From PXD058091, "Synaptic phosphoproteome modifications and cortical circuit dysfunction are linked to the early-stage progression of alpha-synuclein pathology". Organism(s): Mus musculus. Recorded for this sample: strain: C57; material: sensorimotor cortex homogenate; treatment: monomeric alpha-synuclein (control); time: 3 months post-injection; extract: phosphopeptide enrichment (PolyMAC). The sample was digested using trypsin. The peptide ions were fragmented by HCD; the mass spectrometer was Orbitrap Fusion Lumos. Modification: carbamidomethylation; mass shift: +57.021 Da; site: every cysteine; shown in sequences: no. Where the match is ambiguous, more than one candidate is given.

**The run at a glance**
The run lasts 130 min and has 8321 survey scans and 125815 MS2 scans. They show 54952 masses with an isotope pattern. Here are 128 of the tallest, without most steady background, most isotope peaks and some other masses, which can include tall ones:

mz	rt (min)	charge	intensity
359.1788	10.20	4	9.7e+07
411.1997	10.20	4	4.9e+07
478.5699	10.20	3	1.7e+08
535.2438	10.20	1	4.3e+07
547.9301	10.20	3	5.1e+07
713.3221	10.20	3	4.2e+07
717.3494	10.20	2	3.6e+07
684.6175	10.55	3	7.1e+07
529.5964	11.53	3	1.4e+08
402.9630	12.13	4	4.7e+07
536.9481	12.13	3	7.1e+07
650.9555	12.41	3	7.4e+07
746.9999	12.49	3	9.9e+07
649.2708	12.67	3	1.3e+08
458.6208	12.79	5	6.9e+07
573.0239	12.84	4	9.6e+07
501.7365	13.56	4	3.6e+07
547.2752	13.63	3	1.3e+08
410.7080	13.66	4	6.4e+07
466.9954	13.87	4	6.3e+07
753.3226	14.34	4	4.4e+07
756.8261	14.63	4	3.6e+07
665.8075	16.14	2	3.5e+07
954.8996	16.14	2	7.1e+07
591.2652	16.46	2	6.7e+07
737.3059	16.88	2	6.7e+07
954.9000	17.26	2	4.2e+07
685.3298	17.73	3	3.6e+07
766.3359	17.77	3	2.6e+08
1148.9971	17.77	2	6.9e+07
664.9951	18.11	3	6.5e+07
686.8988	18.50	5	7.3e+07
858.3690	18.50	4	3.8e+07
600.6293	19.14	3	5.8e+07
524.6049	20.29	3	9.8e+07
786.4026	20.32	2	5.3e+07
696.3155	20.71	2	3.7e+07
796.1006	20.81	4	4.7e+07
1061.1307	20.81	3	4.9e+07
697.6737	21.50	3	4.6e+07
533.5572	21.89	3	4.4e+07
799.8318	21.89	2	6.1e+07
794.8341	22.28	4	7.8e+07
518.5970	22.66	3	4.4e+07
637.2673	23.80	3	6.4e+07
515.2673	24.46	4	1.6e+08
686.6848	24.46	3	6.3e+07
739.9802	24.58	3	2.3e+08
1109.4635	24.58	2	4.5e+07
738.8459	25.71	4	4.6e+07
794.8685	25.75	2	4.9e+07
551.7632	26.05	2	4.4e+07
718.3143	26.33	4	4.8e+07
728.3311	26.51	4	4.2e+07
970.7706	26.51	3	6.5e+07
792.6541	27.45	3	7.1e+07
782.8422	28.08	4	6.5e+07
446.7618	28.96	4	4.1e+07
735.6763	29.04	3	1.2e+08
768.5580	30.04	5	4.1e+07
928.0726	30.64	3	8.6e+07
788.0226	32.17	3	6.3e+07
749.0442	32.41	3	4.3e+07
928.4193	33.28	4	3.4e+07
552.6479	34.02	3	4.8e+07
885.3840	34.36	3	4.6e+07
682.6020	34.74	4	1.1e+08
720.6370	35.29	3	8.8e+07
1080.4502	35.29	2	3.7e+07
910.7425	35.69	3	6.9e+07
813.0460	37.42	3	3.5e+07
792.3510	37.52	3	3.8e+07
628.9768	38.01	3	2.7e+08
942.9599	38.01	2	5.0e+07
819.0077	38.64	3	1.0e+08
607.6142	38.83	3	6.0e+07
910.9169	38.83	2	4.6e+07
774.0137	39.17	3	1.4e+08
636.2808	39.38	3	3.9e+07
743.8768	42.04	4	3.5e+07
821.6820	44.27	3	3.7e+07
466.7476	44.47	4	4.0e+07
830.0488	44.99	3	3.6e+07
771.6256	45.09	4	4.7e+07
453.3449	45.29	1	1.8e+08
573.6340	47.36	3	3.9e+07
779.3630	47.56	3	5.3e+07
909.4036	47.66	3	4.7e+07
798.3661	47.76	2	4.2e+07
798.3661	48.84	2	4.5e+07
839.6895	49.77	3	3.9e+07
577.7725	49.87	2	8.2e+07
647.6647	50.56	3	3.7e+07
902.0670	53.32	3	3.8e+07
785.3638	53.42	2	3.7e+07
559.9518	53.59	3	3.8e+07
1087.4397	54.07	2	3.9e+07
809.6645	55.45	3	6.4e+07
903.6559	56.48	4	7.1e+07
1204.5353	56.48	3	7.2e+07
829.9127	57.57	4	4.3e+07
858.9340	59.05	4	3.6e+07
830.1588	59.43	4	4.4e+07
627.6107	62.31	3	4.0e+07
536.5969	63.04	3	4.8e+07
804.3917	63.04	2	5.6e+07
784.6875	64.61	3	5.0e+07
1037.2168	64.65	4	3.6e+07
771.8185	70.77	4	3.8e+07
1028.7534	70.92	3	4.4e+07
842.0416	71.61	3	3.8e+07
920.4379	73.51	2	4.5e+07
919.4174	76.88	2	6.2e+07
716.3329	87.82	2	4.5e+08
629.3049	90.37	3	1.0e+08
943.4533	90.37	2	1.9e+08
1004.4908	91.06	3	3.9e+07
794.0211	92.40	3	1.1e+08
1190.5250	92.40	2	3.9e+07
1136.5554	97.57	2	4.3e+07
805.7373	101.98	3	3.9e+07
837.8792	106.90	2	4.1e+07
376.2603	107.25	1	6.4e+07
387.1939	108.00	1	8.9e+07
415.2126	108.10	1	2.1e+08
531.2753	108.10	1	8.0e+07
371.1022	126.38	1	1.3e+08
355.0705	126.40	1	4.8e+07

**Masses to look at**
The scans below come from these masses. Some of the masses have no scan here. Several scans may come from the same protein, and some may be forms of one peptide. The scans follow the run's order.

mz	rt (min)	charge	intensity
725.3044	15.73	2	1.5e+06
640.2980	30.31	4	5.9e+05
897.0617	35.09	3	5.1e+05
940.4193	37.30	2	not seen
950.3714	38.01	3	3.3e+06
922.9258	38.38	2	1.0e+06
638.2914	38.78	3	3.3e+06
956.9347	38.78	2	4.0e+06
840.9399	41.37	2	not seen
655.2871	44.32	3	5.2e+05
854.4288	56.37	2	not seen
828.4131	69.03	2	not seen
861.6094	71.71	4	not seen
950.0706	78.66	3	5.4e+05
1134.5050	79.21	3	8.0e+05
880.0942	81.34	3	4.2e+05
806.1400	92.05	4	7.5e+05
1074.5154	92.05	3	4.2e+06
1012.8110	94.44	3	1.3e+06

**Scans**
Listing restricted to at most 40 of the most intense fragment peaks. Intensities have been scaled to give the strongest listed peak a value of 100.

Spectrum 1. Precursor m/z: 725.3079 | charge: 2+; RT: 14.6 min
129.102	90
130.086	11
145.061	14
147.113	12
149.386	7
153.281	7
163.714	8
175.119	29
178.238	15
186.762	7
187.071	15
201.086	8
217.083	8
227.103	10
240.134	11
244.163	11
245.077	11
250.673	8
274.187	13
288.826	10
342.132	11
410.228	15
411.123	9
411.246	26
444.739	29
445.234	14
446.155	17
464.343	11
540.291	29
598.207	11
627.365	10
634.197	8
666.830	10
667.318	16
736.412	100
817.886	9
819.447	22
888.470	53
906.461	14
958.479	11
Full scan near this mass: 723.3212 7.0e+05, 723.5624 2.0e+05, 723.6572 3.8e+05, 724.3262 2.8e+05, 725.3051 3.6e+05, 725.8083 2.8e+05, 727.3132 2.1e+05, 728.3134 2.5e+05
Shortlist:
1) SGDGEST(ph)PVEHVR (prob. 98%)
Interpreted peaks: 145.061 -> b2, 175.119 -> y1, 274.187 -> y2, 410.228 -> y7-H3PO4++, 411.246 -> y3, 446.155 -> b5, 540.291 -> y4, 736.412 -> y6, 819.447 -> y7-H3PO4

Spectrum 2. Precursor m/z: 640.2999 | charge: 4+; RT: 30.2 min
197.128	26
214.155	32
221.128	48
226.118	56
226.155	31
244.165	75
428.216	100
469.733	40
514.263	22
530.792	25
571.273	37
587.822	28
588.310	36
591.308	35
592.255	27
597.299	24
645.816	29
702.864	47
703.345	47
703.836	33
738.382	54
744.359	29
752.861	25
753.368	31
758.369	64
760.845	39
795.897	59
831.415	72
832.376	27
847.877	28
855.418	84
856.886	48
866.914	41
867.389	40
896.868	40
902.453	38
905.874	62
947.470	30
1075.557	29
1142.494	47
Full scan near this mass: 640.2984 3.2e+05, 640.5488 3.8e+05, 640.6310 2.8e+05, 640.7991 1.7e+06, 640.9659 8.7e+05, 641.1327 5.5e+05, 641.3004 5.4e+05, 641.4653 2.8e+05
Shortlist:
1) QLTFTAEDSGKESKT(ph)PPAEGQEK (prob. 35%)
2) QLTFTAEDS(ph)GKESKTPPAEGQEK (prob. 15%)
3) QLTFTAEDSGKES(ph)KTPPAEGQEK (prob. 5%)
Interpreted peaks for the leading candidate: 214.155 -> a2, 428.216 -> y8++, 469.733 -> y9-H3PO4++, 591.308 -> b5, 752.861 -> b14-H2O++, 753.368 -> b14-NH3++, 758.369 -> y7, 855.418 -> y8

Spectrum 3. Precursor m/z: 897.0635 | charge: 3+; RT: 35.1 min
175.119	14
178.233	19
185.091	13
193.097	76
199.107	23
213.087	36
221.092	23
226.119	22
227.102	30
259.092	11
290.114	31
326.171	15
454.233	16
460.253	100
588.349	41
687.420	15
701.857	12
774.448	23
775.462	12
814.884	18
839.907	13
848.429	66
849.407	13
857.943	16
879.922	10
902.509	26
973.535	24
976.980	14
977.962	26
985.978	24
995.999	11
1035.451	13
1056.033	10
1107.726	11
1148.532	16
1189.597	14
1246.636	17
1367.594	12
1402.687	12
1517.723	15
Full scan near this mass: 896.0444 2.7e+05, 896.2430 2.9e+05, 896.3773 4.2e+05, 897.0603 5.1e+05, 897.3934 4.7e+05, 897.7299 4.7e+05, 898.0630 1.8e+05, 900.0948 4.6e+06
Shortlist:
1) GYSSPEPDIQDSS(ph)GSEAQSVKPSTR (prob. 70%)
2) GYSSPEPDIQDS(ph)SGSEAQSVKPSTR (prob. 25%)
3) GYSSPEPDIQDSSGS(ph)EAQSVKPSTR (prob. 5%)
Interpreted peaks for the leading candidate: 175.119 -> y1, 185.091 -> int SP, 193.097 -> a2, 199.107 -> int PE-CO, 213.087 -> int PD, 221.092 -> b2, 227.102 -> int PE, 290.114 -> b3-H2O, 326.171 -> int PDI, 454.233 -> int PDIQ, 460.253 -> y4, 588.349 -> y5, 687.420 -> y6, 701.857 -> y14-H3PO4++, 774.448 -> y7, 879.922 -> y17-H3PO4++, 902.509 -> y8, 973.535 -> y9, 985.978 -> y19-H3PO4++, 1189.597 -> y11, 1246.636 -> y12, 1402.687 -> y14-H3PO4, 1517.723 -> y15-H3PO4

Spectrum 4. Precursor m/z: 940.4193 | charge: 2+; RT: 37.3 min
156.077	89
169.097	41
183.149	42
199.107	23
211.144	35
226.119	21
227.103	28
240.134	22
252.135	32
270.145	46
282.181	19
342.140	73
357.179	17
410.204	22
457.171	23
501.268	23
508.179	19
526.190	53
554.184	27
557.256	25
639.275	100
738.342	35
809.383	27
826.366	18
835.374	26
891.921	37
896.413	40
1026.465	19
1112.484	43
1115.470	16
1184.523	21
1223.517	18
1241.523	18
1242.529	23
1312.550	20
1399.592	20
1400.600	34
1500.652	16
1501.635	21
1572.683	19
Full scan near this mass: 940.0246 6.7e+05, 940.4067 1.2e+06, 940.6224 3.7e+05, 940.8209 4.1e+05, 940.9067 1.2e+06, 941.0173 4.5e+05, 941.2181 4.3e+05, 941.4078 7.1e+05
Shortlist: none found

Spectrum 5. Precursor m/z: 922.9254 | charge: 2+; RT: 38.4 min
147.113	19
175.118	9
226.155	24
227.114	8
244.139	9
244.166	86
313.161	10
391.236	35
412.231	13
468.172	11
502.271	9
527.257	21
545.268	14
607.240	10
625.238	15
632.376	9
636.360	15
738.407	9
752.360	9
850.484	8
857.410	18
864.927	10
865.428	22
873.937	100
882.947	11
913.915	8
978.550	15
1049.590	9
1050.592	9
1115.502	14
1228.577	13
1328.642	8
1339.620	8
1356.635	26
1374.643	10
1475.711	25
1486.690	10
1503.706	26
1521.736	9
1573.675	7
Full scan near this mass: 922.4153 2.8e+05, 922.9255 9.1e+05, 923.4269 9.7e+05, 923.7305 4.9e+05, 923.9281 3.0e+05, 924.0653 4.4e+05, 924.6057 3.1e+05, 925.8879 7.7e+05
Shortlist:
1) SRS(ph)VDKSDEELQFPK (prob. 75%)
2) S(ph)RSVDKSDEELQFPK (prob. 20%)
Interpreted peaks for the leading candidate: 147.113 -> y1, 226.155 -> y2-H2O, 227.114 -> b2-NH3, 244.139 -> b2, 244.166 -> y2, 313.161 -> b3-H3PO4, 391.236 -> y3, 412.231 -> b4-H3PO4, 502.271 -> y4-NH3, 527.257 -> b5-H3PO4, 607.240 -> b10++, 625.238 -> b5, 632.376 -> y5, 752.360 -> b13-H3PO4++, 857.410 -> b8-H3PO4, 873.937 -> precursor-H3PO4++, 913.915 -> precursor-H2O++, 1115.502 -> b10-H3PO4, 1228.577 -> b11-H3PO4, 1356.635 -> b12-H3PO4, 1503.706 -> b13-H3PO4

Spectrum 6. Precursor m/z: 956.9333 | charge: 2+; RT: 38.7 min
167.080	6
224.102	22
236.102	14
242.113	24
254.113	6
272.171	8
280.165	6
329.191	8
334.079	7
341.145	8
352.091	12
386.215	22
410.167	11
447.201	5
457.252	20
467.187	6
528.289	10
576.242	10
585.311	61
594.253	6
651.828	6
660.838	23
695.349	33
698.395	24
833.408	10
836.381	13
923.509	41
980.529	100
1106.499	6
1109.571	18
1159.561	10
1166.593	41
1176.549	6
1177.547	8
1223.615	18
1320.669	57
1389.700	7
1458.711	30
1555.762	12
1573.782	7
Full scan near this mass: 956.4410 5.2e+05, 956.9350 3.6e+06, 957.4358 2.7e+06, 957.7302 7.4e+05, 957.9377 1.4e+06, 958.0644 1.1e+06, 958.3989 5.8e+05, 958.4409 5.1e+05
Shortlist:
1) (ac)-AQPSS(ph)PGGEGPQLGAAGGPR (prob. 98%)
Interpreted peaks: 224.102 -> b2-H2O, 242.113 -> b2, 272.171 -> y2, 329.191 -> y3, 334.079 -> int PSS(ph)-H2O, 341.145 -> int PGGE, 352.091 -> int PSS(ph), 386.215 -> y4, 457.252 -> y5, 528.289 -> y6, 585.311 -> y7, 651.828 -> y15-H2O++, 660.838 -> y15++, 695.349 -> y16-H3PO4++, 698.395 -> y8, 836.381 -> y18++, 923.509 -> y10, 980.529 -> y11, 1109.571 -> y12, 1166.593 -> y13, 1223.615 -> y14, 1320.669 -> y15, 1389.700 -> y16-H3PO4, 1573.782 -> y18-H3PO4

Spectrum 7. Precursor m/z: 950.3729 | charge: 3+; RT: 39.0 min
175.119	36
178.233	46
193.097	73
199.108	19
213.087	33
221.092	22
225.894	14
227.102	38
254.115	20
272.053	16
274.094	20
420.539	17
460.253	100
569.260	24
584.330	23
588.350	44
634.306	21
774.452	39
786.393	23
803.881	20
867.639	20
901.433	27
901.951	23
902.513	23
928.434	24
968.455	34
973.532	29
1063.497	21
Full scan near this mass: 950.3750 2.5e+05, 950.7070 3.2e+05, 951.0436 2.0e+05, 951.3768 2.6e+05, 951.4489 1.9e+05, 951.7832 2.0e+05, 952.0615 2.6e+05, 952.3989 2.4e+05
Shortlist:
1) GYS(ph)S(ph)PEPDIQDS(ph)SGSEAQSVKPSTR (prob. 15%)
2) GYS(ph)S(ph)PEPDIQDSS(ph)GSEAQSVKPSTR (prob. 15%)
3) GYSS(ph)PEPDIQDS(ph)S(ph)GSEAQSVKPSTR (prob. 10%)
4) GYSS(ph)PEPDIQDS(ph)SGS(ph)EAQSVKPSTR (prob. 10%)
Interpreted peaks for the leading candidate: 175.119 -> y1, 193.097 -> a2, 199.108 -> int PE-CO, 213.087 -> int PD, 221.092 -> b2, 227.102 -> int PE, 460.253 -> y4, 569.260 -> int PDIQD, 588.350 -> y5, 774.452 -> y7, 902.513 -> y8, 973.532 -> y9

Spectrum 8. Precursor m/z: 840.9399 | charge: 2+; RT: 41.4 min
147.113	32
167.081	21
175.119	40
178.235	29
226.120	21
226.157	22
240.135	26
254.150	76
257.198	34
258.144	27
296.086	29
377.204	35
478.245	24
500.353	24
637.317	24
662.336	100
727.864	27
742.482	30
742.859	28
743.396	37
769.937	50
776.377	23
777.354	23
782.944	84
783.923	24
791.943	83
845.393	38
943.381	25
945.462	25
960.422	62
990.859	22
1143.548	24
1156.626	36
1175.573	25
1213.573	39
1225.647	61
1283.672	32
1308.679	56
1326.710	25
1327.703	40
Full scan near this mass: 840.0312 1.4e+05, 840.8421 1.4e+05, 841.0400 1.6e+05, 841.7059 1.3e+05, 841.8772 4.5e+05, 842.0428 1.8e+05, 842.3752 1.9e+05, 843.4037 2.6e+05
Shortlist:
1) KKTS(ph)GNQDEILVIR (prob. 85%)
Interpreted peaks: 175.119 -> y1, 257.198 -> b2, 500.353 -> y4, 742.482 -> y6, 791.943 -> precursor-H3PO4++, 1156.626 -> y10, 1225.647 -> y11-H3PO4, 1326.710 -> y12-H3PO4, 1327.703 -> y12-H3PO4 isotope

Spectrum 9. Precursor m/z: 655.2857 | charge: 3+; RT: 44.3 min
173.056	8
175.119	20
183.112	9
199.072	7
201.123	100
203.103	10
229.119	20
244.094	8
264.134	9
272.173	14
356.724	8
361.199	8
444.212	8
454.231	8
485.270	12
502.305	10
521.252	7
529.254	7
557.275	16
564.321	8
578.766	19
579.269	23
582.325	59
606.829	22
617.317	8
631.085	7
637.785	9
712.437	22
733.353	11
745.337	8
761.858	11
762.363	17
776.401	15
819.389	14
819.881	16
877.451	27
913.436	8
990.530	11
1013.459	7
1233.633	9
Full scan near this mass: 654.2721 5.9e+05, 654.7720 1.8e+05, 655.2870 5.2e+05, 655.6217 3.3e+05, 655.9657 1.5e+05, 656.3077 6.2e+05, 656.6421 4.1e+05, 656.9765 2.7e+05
Shortlist:
1) DLDGS(ph)YDQLTGHPPGPSK (prob. 98%)
Interpreted peaks: 173.056 -> int DG, 201.123 -> a2, 229.119 -> b2, 244.094 -> int DQ, 485.270 -> y5, 564.321 -> y6-H2O, 582.325 -> y6, 617.317 -> y12++, 733.353 -> y14-H3PO4++, 761.858 -> y15-H3PO4++, 762.363 -> y15-H3PO4++ isotope, 776.401 -> y8, 819.389 -> y16-H3PO4++, 877.451 -> y9, 990.530 -> y10, 1233.633 -> y12

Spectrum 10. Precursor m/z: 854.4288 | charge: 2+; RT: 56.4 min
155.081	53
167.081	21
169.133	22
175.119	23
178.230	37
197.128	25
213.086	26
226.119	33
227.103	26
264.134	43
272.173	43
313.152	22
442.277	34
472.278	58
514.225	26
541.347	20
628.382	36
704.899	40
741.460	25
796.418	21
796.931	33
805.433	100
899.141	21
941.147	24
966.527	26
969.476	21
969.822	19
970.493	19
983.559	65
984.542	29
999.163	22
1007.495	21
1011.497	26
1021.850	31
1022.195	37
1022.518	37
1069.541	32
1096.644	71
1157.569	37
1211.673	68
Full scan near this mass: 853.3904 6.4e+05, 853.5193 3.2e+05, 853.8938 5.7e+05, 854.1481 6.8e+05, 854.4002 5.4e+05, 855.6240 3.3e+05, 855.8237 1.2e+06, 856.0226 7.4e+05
Shortlist:
1) SNS(ph)KDIQNLSVGLPR (prob. 80%)
2) S(ph)NSKDIQNLSVGLPR (prob. 20%)
Interpreted peaks for the leading candidate: 175.119 -> y1, 272.173 -> y2, 442.277 -> y4, 514.225 -> b5-H3PO4, 541.347 -> y5, 628.382 -> y6, 704.899 -> y13-H3PO4++, 741.460 -> y7, 805.433 -> precursor-H3PO4++, 966.527 -> y9-NH3, 983.559 -> y9, 1096.644 -> y10, 1211.673 -> y11

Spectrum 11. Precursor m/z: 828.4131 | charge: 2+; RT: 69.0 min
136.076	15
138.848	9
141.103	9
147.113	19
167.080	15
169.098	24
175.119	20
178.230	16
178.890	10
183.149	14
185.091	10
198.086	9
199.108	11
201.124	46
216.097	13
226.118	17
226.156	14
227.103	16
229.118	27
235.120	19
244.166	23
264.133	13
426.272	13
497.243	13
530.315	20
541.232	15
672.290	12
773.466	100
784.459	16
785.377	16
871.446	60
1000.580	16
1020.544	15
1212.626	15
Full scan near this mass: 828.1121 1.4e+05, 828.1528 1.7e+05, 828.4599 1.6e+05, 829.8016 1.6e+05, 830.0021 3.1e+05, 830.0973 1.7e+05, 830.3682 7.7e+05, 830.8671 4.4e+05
Shortlist:
1) DLTNNNIPHLLS(ph)PK (prob. 99%)
Interpreted peaks: 147.113 -> y1, 198.086 -> int TN-H2O, 201.124 -> a2, 216.097 -> int TN, 226.156 -> y2-H2O, 229.118 -> b2, 235.120 -> int PH, 244.166 -> y2, 426.272 -> y4-H3PO4, 541.232 -> b5-NH3, 672.290 -> b6, 773.466 -> y7-H3PO4, 785.377 -> b7, 871.446 -> y7, 1000.580 -> y9-H3PO4, 1212.626 -> y10

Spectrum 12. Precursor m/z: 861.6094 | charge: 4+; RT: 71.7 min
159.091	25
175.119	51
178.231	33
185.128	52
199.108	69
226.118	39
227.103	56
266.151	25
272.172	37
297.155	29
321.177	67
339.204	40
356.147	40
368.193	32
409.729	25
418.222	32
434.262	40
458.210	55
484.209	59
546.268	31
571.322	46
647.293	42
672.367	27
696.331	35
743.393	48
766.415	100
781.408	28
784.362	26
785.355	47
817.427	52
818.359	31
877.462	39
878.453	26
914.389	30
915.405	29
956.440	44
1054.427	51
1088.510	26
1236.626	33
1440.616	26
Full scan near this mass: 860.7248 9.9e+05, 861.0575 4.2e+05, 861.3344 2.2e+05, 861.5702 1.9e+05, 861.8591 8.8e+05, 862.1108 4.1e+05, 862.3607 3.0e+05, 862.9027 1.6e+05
Shortlist:
1) IALESVGQPEEQMES(ph)GNCSGGDDDWTHLSSK (prob. 30%)
2) IALESVGQPEEQMESGNCS(ph)GGDDDWTHLSSK (prob. 20%)
3) IALES(ph)VGQPEEQMESGNCSGGDDDWTHLSSK (prob. 10%)
Interpreted peaks for the leading candidate: 159.091 -> imm W, 185.128 -> b2, 321.177 -> y3, 356.147 -> int PEE, 434.262 -> y4, 571.322 -> y5, 672.367 -> y6, 781.408 -> b8-NH3, 878.453 -> b9-NH3, 956.440 -> y8-NH3, 1088.510 -> y9

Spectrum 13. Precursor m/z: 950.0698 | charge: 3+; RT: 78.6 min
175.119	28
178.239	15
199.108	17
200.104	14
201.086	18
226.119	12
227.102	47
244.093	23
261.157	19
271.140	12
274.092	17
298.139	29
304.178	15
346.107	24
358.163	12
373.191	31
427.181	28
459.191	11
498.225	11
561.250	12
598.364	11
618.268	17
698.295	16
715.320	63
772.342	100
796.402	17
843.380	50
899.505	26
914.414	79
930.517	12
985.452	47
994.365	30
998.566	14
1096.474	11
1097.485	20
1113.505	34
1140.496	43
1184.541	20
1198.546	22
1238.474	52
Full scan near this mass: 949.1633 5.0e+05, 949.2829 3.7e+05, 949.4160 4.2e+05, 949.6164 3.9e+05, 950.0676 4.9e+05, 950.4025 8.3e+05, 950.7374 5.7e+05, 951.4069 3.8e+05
Shortlist:
1) RFS(ph)FCFSPEPEAEAQAAAGPGPCER (prob. 50%)
2) RFSFCFS(ph)PEPEAEAQAAAGPGPCER (prob. 45%)
Interpreted peaks for the leading candidate: 175.119 -> y1, 199.108 -> int PE-CO, 200.104 -> int AQ, 201.086 -> int EA, 226.119 -> int AGP, 227.102 -> int PE, 271.140 -> int AQA, 298.139 -> int PEA, 304.178 -> b2, 358.163 -> y6++, 427.181 -> int EPEA, 561.250 -> y4, 618.268 -> y5, 698.295 -> y6-NH3, 715.320 -> y6, 772.342 -> y7, 843.380 -> y8, 914.414 -> y9, 985.452 -> y10, 994.365 -> b7-H2O, 1096.474 -> y11-NH3, 1113.505 -> y11, 1140.496 -> b9-H3PO4, 1184.541 -> y12, 1238.474 -> b9

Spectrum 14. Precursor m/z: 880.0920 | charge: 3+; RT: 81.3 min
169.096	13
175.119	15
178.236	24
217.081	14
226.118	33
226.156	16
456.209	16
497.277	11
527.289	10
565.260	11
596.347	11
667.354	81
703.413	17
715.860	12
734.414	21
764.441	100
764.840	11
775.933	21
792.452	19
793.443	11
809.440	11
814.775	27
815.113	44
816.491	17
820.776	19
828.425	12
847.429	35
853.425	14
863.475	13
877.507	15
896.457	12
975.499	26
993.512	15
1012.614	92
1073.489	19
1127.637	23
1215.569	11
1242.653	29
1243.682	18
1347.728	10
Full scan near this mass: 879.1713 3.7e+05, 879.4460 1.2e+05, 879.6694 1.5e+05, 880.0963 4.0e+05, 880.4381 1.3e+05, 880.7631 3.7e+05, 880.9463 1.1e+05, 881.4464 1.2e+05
Shortlist:
1) APTTRGT(ph)PQT(ph)PKDDPVLTLLSNR (prob. 90%)
Interpreted peaks: 169.096 -> b2, 175.119 -> y1, 226.118 -> int PQ, 226.156 -> int PK, 456.209 -> int PKDD, 527.289 -> b5, 667.354 -> b7-H3PO4, 703.413 -> y6, 734.414 -> y13++, 764.840 -> b14-H3PO4++, 775.933 -> y14-H3PO4++, 816.491 -> y7, 847.429 -> precursor-H3PO4+++, 1012.614 -> y9, 1073.489 -> b10-H3PO4, 1127.637 -> y10, 1242.653 -> y11

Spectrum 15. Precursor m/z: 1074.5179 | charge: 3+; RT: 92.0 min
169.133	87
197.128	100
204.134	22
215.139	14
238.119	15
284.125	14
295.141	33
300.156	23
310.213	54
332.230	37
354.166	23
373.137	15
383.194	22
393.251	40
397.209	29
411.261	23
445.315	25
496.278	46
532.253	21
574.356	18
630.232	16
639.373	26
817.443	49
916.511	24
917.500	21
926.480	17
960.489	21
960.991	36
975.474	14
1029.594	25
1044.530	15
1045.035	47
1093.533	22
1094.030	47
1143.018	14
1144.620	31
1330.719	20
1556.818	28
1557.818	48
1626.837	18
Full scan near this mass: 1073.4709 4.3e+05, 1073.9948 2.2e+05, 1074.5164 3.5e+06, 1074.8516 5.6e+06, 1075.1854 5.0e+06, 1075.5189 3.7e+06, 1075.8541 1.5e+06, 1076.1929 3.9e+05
Shortlist:
1) ADLPVITIDPAS(ph)PQS(ph)PESVDLVNEELKGK (prob. 95%)
Interpreted peaks: 204.134 -> y2, 284.125 -> int DPA, 300.156 -> b3, 310.213 -> int LPV, 332.230 -> y3, 373.137 -> int NEE, 397.209 -> b4, 411.261 -> int PVIT, 445.315 -> y4, 496.278 -> b5, 574.356 -> y5, 639.373 -> int PVITID, 817.443 -> y7, 916.511 -> y8, 1029.594 -> y9, 1093.533 -> y20-H3PO4++, 1094.030 -> y20-H3PO4++ isotope, 1144.620 -> y10, 1330.719 -> y12, 1556.818 -> y14, 1557.818 -> y14 isotope

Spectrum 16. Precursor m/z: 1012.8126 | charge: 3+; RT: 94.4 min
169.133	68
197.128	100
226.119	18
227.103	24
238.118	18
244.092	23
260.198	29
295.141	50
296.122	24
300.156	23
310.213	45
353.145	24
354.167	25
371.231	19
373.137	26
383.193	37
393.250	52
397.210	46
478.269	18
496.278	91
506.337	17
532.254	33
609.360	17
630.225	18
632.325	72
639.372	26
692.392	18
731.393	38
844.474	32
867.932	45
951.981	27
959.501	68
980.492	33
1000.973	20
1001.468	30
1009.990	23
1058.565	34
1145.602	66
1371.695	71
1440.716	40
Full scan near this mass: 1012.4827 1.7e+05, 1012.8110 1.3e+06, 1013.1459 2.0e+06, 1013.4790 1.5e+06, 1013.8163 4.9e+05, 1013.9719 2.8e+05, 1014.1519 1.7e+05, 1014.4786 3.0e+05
Against scan 15, the neutral mass is about 185.12 Da lighter. Recurring here: that scan's b3, b4 and b5. Shifted by that mass: that scan's y4 to 260.198 (y2 here), y7 to 632.325 (y5 here), y8 to 731.393 (y6 here), y9 to 844.474 (y7 here), y10 to 959.501 (y8 here).
Shortlist:
1) ADLPVITIDPAS(ph)PQS(ph)PESVDLVNEELK (prob. 95%)
Interpreted peaks: 169.133 -> int PV-CO, 197.128 -> int PV, 226.119 -> int PQ, 227.103 -> int PE, 244.092 -> int NE, 260.198 -> y2, 300.156 -> b3, 310.213 -> int LPV, 371.231 -> y3-H2O, 373.137 -> int NEE, 397.210 -> b4, 478.269 -> b5-H2O, 496.278 -> b5, 609.360 -> b6, 632.325 -> y5, 639.372 -> int PVITID, 692.392 -> b7-H2O, 731.393 -> y6, 844.474 -> y7, 959.501 -> y8, 1000.973 -> y18-H3PO4++, 1001.468 -> y18-H3PO4++ isotope, 1058.565 -> y9, 1145.602 -> y10, 1371.695 -> y12, 1440.716 -> y13-H3PO4

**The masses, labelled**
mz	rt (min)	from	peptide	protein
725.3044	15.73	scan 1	SGDGEST(ph)PVEHVR	Cyfip1
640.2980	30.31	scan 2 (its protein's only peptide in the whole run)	QLTFTAEDSGKESKT(ph)PPAEGQEK (only a guess)	Tsnax, if the peptide is right (rests on one peptide)
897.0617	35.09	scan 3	GYSSPEPDIQDSS(ph)GSEAQSVKPSTR (site uncertain)	Osbpl8
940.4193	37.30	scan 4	unlabelled	-
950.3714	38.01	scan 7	GYS(ph)S(ph)PEPDIQDS(ph)SGSEAQSVKPSTR (only a guess)	Osbpl8, if the peptide is right
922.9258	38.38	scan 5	SRS(ph)VDKSDEELQFPK (site uncertain)	Spire1
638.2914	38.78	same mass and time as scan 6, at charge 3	(ac)-AQPSS(ph)PGGEGPQLGAAGGPR	Spire1
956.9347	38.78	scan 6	(ac)-AQPSS(ph)PGGEGPQLGAAGGPR	Spire1
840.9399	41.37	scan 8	KKTS(ph)GNQDEILVIR	Dnm1
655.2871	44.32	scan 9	DLDGS(ph)YDQLTGHPPGPSK	Kcnip2
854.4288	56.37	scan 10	SNS(ph)KDIQNLSVGLPR (site uncertain)	Cdkl5
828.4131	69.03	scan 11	DLTNNNIPHLLS(ph)PK	Cdkl5
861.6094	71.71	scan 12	IALESVGQPEEQMES(ph)GNCSGGDDDWTHLSSK (only a guess)	Sqstm1, if the peptide is right
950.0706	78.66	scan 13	RFS(ph)FCFSPEPEAEAQAAAGPGPCER (site uncertain)	Sqstm1
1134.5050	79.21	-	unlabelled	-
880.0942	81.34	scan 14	APTTRGT(ph)PQT(ph)PKDDPVLTLLSNR	Cnnm1
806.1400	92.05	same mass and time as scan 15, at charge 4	ADLPVITIDPAS(ph)PQS(ph)PESVDLVNEELKGK	Slc9a1
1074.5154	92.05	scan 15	ADLPVITIDPAS(ph)PQS(ph)PESVDLVNEELKGK	Slc9a1
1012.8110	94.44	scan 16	ADLPVITIDPAS(ph)PQS(ph)PESVDLVNEELK	Slc9a1

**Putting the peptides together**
- Scans 5 and 6: 2 peptides of Spire type actin nucleation factor 1 (Spire1, A0A5H1ZRL1). These scans cover residues 2-21 and 663-677 of its 743 residues.
- Scans 10 and 11: 2 peptides of Cyclin-dependent kinase-like 5 (Cdkl5, Q3UTQ8). These scans cover residues 341-355 and 396-409 of its 938 residues.
- Scans 15 and 16: 2 peptides of Sodium/hydrogen exchanger 1 (Slc9a1, Q61165). These scans cover residues 716-744 of its 820 residues.